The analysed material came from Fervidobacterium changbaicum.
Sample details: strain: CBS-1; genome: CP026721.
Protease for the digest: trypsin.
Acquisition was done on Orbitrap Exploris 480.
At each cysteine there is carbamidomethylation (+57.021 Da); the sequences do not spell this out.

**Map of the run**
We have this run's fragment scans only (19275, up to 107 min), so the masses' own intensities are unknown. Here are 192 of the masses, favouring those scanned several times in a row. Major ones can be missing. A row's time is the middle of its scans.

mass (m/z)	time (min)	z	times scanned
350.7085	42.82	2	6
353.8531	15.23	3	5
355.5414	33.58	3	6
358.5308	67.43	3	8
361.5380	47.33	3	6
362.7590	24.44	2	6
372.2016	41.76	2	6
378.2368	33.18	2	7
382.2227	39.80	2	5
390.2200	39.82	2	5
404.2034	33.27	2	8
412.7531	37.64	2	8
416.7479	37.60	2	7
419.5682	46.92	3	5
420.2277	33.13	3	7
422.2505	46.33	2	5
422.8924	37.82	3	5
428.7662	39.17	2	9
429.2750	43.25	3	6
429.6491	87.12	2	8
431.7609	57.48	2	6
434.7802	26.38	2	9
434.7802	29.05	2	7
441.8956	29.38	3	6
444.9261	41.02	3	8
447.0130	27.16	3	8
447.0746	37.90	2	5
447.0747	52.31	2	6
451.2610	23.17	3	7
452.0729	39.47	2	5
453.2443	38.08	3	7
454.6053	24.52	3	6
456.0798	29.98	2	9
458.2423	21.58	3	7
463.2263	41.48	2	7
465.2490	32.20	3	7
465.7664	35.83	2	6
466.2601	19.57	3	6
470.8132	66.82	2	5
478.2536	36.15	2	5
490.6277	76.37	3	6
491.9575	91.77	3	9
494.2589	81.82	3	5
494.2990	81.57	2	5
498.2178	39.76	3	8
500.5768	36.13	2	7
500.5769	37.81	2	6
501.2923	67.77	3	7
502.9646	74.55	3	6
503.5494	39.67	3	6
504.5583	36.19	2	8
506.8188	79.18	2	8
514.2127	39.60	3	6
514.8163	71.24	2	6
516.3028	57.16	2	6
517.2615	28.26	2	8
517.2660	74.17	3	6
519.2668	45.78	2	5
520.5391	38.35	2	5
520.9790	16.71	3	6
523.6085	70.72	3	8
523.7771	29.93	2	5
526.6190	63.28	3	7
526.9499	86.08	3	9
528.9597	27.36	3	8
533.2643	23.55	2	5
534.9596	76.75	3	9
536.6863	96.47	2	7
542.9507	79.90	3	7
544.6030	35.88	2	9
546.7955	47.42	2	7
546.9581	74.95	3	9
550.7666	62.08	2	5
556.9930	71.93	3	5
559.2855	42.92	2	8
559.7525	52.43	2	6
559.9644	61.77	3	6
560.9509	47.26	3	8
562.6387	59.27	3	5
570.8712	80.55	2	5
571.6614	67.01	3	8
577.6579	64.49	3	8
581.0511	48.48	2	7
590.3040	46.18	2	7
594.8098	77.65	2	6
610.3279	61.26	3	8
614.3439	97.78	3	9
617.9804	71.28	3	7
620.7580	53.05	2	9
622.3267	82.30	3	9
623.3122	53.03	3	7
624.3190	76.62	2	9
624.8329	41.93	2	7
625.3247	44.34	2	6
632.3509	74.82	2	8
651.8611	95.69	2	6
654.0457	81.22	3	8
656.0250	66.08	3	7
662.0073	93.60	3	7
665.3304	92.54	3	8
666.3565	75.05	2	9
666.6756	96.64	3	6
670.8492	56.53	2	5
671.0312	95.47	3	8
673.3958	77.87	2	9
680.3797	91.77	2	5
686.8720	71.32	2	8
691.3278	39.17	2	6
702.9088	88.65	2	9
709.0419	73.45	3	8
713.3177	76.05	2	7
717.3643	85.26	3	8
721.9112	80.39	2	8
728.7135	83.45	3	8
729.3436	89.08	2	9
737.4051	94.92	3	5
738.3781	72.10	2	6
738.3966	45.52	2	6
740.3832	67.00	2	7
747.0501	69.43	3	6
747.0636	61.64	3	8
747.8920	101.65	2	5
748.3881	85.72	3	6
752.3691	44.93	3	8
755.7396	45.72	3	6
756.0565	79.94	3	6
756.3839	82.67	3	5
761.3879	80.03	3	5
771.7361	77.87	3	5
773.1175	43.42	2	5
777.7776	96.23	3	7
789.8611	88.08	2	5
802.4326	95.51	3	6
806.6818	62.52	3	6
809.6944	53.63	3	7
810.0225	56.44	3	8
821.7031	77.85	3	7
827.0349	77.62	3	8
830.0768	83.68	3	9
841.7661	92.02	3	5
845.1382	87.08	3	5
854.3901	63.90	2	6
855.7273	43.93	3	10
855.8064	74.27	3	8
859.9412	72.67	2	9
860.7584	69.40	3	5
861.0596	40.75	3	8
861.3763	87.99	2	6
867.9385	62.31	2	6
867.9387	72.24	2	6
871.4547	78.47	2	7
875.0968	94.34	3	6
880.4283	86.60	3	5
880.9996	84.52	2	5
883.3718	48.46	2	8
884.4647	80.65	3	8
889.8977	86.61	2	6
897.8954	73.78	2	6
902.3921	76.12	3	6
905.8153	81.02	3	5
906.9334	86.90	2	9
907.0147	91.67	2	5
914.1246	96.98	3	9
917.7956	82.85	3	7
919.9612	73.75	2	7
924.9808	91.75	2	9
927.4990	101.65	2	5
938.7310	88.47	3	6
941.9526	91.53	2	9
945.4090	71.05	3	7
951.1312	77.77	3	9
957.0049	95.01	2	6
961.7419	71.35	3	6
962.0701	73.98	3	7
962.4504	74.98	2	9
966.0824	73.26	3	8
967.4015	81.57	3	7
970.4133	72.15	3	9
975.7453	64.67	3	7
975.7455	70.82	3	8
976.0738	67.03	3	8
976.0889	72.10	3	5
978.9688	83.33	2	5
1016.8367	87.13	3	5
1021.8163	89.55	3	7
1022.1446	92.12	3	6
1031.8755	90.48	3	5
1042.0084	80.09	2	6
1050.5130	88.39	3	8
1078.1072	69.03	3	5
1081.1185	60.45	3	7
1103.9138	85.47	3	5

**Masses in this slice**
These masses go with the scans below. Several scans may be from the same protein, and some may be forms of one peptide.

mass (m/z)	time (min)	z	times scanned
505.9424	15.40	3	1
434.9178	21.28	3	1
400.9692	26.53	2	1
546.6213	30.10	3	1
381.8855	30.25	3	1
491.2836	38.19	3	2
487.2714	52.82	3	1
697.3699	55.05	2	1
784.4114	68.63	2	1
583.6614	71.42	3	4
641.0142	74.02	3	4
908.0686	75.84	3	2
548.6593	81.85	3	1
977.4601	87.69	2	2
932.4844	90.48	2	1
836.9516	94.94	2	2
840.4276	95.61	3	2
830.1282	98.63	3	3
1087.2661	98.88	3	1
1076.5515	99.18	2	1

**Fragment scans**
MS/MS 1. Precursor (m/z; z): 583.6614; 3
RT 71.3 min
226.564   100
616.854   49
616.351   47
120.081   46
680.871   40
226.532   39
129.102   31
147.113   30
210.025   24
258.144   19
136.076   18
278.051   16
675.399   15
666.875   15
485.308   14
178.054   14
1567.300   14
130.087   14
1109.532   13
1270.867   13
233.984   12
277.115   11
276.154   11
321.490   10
Explained peaks: 147.11 (y1 +K); 276.15 (y2 +E); 485.31 (b8++); 616.35 (b10++ +FD); 680.87 (b11++ +E); 129.10 (y1-H2O); 130.09 (y1-NH3); 258.14 (y2-H2O); 120.08 (immonium F); 616.85 (b10++ isotope)
First choice: RRPFSVILFDEIEK, 90%
Source protein: ATP-dependent Clp protease ATP-binding subunit (CBS1_00650, A0ABX5QPS3)

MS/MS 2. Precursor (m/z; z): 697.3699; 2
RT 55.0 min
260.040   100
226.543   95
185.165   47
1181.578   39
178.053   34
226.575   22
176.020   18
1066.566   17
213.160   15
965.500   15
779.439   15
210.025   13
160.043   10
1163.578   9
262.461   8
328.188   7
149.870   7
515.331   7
Explained peaks: none
First choice: no confident match

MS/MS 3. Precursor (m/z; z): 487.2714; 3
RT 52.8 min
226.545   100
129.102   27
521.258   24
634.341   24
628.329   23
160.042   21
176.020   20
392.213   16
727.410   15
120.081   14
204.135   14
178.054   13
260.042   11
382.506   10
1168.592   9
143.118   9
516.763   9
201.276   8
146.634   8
Explained peaks: 204.14 (y2 +GK); 392.21 (y4 +ST); 521.26 (y5 +E); 634.34 (y6 +I); 628.33 (b6); 727.41 (b7 +V); 129.10 (y1-H2O)
First choice: KDLGVDVVIESTGK, 90%

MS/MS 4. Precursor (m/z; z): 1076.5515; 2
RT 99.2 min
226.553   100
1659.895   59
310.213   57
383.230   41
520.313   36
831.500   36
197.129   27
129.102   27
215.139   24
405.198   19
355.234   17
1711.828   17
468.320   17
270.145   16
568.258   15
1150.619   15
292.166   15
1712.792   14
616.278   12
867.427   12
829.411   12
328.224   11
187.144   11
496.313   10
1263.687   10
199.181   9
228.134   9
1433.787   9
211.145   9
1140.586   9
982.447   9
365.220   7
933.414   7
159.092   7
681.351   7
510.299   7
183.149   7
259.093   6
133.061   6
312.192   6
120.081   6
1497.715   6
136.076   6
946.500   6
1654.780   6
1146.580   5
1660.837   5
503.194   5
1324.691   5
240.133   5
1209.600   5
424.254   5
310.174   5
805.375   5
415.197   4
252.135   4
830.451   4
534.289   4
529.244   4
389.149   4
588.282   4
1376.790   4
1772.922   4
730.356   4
Explained peaks: 405.20 (y3 +KEE); 568.26 (y4 +Y); 681.35 (y5 +L); 867.43 (y6 +W); 982.45 (y7 +D); 1209.60 (y9 +NL); 1654.78 (y13); 1711.83 (y14 +G); 215.14 (b2 +IT); 328.22 (b3 +L); 259.09 (y2-H2O); 197.13 (b2-H2O); 310.21 (b3-H2O); 187.14 (a2); 228.13 (internal-LGG); 415.20 (internal-LDW); 529.24 (internal-WNLD); 136.08 (immonium Y); 159.09 (immonium W)
First choice: ITLLGGTTWNLDWLYKEE, 99%

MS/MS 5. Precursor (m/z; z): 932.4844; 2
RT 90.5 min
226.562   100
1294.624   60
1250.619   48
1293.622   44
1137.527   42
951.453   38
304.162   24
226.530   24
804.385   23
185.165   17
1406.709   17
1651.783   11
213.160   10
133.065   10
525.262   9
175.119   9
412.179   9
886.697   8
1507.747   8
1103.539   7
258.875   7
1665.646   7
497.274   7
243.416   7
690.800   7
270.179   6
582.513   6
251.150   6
Explained peaks: 175.12 (y1 +R); 304.16 (y2 +E); 804.39 (y7); 951.45 (y8 +F); 1137.53 (y9 +W); 1250.62 (y10 +L); 1406.71 (y12 +GV); 1507.75 (y13 +T); 213.16 (b2 +LV); 270.18 (b3 +G); 497.27 (b6-H2O); 185.17 (a2)
First choice: LVGSTGVLWFGQSIDER, 99%
Source protein: Protein translocase subunit SecD (secD, A0ABX5QSF9)

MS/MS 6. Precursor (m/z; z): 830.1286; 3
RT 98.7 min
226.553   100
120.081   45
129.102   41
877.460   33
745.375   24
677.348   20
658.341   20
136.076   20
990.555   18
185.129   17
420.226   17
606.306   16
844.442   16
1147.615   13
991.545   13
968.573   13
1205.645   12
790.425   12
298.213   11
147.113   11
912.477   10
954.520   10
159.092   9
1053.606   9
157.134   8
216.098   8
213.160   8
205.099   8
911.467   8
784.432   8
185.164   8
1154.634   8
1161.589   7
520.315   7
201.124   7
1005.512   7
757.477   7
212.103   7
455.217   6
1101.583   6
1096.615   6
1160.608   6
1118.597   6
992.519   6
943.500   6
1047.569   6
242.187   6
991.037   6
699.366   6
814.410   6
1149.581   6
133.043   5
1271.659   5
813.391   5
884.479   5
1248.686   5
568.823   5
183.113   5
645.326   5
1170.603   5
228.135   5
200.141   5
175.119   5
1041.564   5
Explained peaks: 147.11 (y1 +K); 658.34 (y6); 745.38 (y7 +S); 844.44 (y8 +V); 185.13 (b2 +LA); 298.21 (b3 +I); 129.10 (y1-H2O); 157.13 (a2); 455.22 (internal-PIED); 120.08 (immonium F)
First choice: LAIVLDDKVQFVGFVVSPIEDGK, 90%
Source protein: Protein translocase subunit SecD (secD, A0ABX5QSF9)
Looks chimeric with: IKQIADDLGVTMSQLSIAWCLK, 3+, precursor 830.77. Ions: 242.19 (b2); 420.23 (y3); 606.31 (y4); 677.35 (y5); 790.43 (y6); 877.46 (y7); 1118.60 (y9); 1205.65 (y10)

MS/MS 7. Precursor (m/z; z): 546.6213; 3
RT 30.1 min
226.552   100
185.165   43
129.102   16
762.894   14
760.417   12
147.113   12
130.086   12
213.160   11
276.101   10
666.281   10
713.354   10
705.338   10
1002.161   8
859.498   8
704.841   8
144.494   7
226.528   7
Explained peaks: 147.11 (y1 +K); 760.42 (y7); 859.50 (y8 +V); 713.35 (y13++); 762.89 (y14++ +V); 213.16 (b2 +IV); 129.10 (y1-H2O); 130.09 (y1-NH3); 704.84 (y13-NH3++); 185.17 (a2); 705.34 (y13-NH3++ isotope)
First choice: IVEGNEHVGNEVTIK, 90%

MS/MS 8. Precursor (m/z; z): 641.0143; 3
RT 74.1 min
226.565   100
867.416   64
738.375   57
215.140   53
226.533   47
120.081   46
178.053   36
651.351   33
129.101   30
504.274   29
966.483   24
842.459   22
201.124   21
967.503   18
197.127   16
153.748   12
Explained peaks: 504.27 (y4); 651.35 (y5 +F); 738.38 (y6 +S); 867.42 (y7 +E); 966.48 (y8 +V); 842.46 (b7); 215.14 (a2); 201.12 (internal-SL); 120.08 (immonium F)
First choice: EILTKQELVESFSLER, 90%

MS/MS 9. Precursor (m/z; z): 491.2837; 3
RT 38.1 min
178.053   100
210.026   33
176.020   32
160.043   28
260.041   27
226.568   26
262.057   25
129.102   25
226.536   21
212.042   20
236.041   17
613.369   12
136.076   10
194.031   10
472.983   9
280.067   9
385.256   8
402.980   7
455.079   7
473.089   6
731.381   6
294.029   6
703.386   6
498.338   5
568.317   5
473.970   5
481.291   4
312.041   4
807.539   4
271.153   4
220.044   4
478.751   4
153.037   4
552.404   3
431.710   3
Explained peaks: 385.26 (y3 +PIR); 498.34 (y4 +L); 613.37 (y5 +D); 271.15 (b2 +NR); 481.29 (b4 +PI); 568.32 (b5 +S); 731.38 (b6 +Y); 478.75 (b8-H2O++); 703.39 (a6); 136.08 (immonium Y)
First choice: NRPISYKDLPIR, 90%

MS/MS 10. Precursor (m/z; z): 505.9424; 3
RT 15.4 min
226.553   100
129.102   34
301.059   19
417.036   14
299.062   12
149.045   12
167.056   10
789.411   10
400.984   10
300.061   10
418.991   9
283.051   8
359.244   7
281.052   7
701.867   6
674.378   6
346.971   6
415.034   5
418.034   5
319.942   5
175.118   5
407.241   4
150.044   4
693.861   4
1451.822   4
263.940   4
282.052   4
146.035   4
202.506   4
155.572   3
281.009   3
Explained peaks: 175.12 (y1 +R); 359.24 (y3 +AI); 674.38 (y6 +ESV); 789.41 (y7 +D); 701.87 (y12++)
First choice: IKNENKDESVAIR, 90%

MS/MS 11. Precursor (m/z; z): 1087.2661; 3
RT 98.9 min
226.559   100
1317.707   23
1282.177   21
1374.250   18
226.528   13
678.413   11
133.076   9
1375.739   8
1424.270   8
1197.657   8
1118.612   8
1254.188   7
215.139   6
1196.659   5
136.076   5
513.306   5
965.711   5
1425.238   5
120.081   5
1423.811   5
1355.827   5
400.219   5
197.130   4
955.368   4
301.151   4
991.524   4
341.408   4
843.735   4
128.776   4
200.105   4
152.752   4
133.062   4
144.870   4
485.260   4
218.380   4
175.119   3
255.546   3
Explained peaks: 175.12 (y1 +R); 1355.83 (y12); 678.41 (y12++); 1118.61 (y19++); 1196.66 (y21++ +GV); 1282.18 (y23++ +GN); 1317.71 (y24++ +A); 1374.25 (y25++ +L); 215.14 (b2 +IT); 513.31 (b5 +AQV); 197.13 (b2-H2O); 1375.74 (b26-H2O++); 301.15 (internal-TAQ); 400.22 (internal-TAQV); 120.08 (immonium F); 136.08 (immonium Y)
First choice: ITAQVLAGNGVQVYLFDDIRPTPVLSFAVR, 90%

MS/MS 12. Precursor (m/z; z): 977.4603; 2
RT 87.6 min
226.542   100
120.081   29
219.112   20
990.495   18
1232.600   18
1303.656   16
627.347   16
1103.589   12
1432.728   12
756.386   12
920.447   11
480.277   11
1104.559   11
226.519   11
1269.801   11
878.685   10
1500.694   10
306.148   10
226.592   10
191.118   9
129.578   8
Explained peaks: 480.28 (y4); 627.35 (y5 +F); 756.39 (y6 +E); 990.50 (y8 +AY); 1103.59 (y9 +I); 1232.60 (y10 +E); 1303.66 (y11 +A); 1432.73 (y12 +E); 219.11 (b2 +FA); 306.15 (b3 +S); 191.12 (a2); 120.08 (immonium F)
First choice: FASSEEAEIAYEFGYIK, 99%

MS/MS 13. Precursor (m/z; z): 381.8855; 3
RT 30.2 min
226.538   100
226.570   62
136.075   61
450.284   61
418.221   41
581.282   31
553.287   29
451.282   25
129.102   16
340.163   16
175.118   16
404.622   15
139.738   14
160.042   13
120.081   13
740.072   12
Explained peaks: 175.12 (y1 +R); 450.28 (y3 +FK); 418.22 (b3 +RFN); 581.28 (b4 +Y); 553.29 (a4); 120.08 (immonium F); 136.08 (immonium Y)
First choice: RFNYIFKR, 95%

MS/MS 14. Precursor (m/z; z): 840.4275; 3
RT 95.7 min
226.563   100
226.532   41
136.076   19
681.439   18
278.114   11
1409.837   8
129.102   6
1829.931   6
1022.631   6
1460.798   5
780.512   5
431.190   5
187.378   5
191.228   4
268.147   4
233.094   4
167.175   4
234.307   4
Explained peaks: 681.44 (y6); 780.51 (y7 +V); 1022.63 (y9 +EL); 278.11 (b2 +YN); 136.08 (immonium Y)
First choice: YNIDDEDFVSADLELVPALKPR, 60%; alternatively other, 40%

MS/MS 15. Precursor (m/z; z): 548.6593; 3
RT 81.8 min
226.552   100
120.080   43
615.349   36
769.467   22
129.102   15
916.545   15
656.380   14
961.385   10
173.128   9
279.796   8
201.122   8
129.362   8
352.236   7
Explained peaks: 615.35 (y7); 656.38 (b6); 769.47 (b7 +L); 916.55 (b8 +F); 129.10 (y1-H2O); 120.08 (immonium F)
First choice: RPVGVFLFLGPTGVGK, 90%
Source protein: ATP-dependent Clp protease ATP-binding subunit (CBS1_00650, A0ABX5QPS3)

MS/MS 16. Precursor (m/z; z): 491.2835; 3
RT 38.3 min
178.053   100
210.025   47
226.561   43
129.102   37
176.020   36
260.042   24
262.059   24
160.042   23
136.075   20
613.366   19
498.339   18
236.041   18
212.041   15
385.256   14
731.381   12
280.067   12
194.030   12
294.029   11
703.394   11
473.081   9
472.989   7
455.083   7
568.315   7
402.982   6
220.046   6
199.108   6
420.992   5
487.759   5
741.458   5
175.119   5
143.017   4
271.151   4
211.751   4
The same precursor as scan 9 and at about the same time. The peaks in common include scan 9's b2, b5, b6, y3, y4 and y5.
Explained peaks: 175.12 (y1 +R); 385.26 (y3 +PI); 498.34 (y4 +L); 613.37 (y5 +D); 741.46 (y6 +K); 271.15 (b2 +NR); 568.32 (b5 +PIS); 731.38 (b6 +Y); 487.76 (b8++ +KD); 136.08 (immonium Y)
First choice: NRPISYKDLPIR, 99%

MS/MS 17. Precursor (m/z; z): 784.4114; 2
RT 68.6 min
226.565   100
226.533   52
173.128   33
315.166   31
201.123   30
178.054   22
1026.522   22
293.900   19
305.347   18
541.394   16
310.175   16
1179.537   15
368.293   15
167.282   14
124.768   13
Explained peaks: 310.18 (y2 +YK); 1026.52 (y9); 201.12 (b2 +TV); 315.17 (b3 +N); 173.13 (a2)
First choice: TVNVQQSVSAMIYK, 90%

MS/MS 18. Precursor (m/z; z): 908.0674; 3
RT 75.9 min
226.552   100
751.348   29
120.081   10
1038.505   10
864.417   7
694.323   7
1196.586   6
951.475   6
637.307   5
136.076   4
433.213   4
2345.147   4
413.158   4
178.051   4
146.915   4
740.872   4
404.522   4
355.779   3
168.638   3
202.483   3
Explained peaks: none
First choice: no reliable match

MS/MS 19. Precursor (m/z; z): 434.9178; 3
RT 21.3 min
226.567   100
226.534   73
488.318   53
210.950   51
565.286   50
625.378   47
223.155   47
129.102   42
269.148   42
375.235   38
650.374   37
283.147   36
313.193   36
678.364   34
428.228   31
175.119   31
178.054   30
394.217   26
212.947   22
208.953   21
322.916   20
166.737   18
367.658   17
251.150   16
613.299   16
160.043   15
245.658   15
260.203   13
Explained peaks: 175.12 (y1 +R); 375.24 (y3 +IS); 488.32 (y4 +I); 625.38 (y5 +H); 313.19 (y5++); 428.23 (b4); 565.29 (b5 +H); 283.15 (b5++); 678.36 (b6 +L); 650.37 (a6)
First choice: RDVGHLHIISR, 99%

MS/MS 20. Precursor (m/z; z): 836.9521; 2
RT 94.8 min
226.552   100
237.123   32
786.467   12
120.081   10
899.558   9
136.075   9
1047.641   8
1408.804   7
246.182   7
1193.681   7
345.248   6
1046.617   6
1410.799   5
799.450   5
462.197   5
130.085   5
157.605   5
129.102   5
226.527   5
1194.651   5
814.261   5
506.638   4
Explained peaks: 246.18 (y2 +VK); 345.25 (y3 +V); 786.47 (y8); 899.56 (y9 +L); 1046.62 (y10 +F); 1193.68 (y11 +F); 1408.80 (y14 +GGT); 129.10 (y1-H2O); 130.09 (y1-NH3); 462.20 (b5-H2O); 237.12 (a2); 120.08 (immonium F); 136.08 (immonium Y)
First choice: TYGGTFFLGVDGIVVK, 90%
Source protein: Phosphate acyltransferase (plsX, A0ABX5QQR8)

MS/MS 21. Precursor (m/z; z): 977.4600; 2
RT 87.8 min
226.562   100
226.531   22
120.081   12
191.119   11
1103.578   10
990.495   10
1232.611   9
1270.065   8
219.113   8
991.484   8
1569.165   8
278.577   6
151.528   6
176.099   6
Same precursor as scan 12 and at about the same time. Shared peaks include scan 12's b2, y8, y9 and y10.
Explained peaks: 990.50 (y8); 1103.58 (y9 +I); 1232.61 (y10 +E); 219.11 (b2 +FA); 191.12 (a2); 120.08 (immonium F)
First choice: FASSEEAEIAYEFGYIK, 90%

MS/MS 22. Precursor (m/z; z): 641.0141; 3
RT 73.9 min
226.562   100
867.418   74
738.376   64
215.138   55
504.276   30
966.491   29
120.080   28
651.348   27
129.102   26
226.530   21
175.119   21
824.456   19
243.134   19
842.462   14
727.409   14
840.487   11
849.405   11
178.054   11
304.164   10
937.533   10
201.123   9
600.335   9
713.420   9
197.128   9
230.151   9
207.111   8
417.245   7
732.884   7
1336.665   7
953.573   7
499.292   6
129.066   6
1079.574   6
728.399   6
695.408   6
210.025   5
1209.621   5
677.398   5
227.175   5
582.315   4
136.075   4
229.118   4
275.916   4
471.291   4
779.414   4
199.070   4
The same precursor as scan 8 and at about the same time. Shared peaks include scan 8's b7, y4, y5, y6, y7 and y8.
Explained peaks: 175.12 (y1 +R); 304.16 (y2 +E); 417.25 (y3 +L); 504.28 (y4 +S); 651.35 (y5 +F); 738.38 (y6 +S); 867.42 (y7 +E); 966.49 (y8 +V); 1079.57 (y9 +L); 1336.67 (y11 +QE); 732.88 (y12++ +K); 243.13 (b2 +EI); 713.42 (b6); 842.46 (b7 +E); 849.41 (y7-H2O); 695.41 (b6-H2O); 824.46 (b7-H2O); 937.53 (b8-H2O); 215.14 (a2); 201.12 (internal-SL); 227.18 (internal-IL); 229.12 (internal-VE); 230.15 (internal-TK); 471.29 (internal-LTKQ); 120.08 (immonium F)
First choice: EILTKQELVESFSLER, 99%

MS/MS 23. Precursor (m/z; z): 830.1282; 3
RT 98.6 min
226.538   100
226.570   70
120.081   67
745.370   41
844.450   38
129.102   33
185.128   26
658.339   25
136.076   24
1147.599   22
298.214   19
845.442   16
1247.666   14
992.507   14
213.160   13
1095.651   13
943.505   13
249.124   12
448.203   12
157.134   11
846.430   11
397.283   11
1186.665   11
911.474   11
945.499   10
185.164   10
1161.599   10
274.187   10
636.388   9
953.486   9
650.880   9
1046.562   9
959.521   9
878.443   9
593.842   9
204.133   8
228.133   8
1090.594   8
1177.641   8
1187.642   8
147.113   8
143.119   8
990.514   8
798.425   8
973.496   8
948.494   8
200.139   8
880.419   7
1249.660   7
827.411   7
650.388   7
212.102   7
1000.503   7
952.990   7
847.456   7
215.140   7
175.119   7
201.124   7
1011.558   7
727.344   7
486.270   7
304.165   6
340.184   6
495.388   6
The same precursor as scan 6 and at about the same time. Shared peaks include that scan's b2, b3, y1, y6, y7 and y8.
Explained peaks: 147.11 (y1 +K); 204.13 (y2 +G); 448.20 (y4 +ED); 658.34 (y6 +PI); 745.37 (y7 +S); 844.45 (y8 +V); 943.51 (y9 +V); 1090.59 (y10 +F); 1147.60 (y11 +G); 1046.56 (y19++); 185.13 (b2 +LA); 298.21 (b3 +I); 397.28 (b4 +V); 1095.65 (b10); 129.10 (y1-H2O); 827.41 (y8-NH3); 157.13 (a2); 304.17 (internal-FVG); 120.08 (immonium F)
First choice: LAIVLDDKVQFVGFVVSPIEDGK, 99%
Source protein: Protein translocase subunit SecD (secD, A0ABX5QSF9)

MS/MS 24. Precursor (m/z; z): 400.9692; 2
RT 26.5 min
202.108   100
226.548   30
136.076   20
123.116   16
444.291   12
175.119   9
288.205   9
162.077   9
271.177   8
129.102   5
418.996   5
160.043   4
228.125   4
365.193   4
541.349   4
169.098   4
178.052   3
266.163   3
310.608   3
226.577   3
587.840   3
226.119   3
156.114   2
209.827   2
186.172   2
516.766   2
Explained peaks: none
First choice: unassigned

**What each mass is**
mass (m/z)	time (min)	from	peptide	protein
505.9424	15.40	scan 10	IKNENKDESVAIR	-
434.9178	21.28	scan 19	RDVGHLHIISR	-
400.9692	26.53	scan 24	not assigned	-
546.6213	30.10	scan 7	IVEGNEHVGNEVTIK	-
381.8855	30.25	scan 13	RFNYIFKR	-
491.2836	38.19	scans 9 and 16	NRPISYKDLPIR	-
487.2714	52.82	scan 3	KDLGVDVVIESTGK	-
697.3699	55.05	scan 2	not assigned	-
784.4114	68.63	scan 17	TVNVQQSVSAMIYK	-
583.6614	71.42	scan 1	RRPFSVILFDEIEK	ATP-dependent Clp protease ATP-binding subunit (A0ABX5QPS3)
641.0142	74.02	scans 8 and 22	EILTKQELVESFSLER	-
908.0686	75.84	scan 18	not assigned	-
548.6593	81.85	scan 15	RPVGVFLFLGPTGVGK	ATP-dependent Clp protease ATP-binding subunit (A0ABX5QPS3)
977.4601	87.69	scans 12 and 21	FASSEEAEIAYEFGYIK	-
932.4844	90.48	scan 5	LVGSTGVLWFGQSIDER	secD
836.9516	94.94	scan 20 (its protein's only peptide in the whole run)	TYGGTFFLGVDGIVVK	plsX (rests on one peptide)
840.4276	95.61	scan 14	YNIDDEDFVSADLELVPALKPR (uncertain)	-
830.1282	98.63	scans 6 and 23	LAIVLDDKVQFVGFVVSPIEDGK	secD
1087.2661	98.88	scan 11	ITAQVLAGNGVQVYLFDDIRPTPVLSFAVR	-
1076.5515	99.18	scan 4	ITLLGGTTWNLDWLYKEE	-

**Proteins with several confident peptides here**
- Scans 1 and 15: 2 peptides of ATP-dependent Clp protease ATP-binding subunit (CBS1_00650, A0ABX5QPS3). These scans cover residues 543-558 and 615-628 of its 828 residues.
- Scans 5, 6 and 23: 2 peptides of Protein translocase subunit SecD (secD, A0ABX5QSF9). These scans cover residues 117-133 and 241-263 of its 474 residues.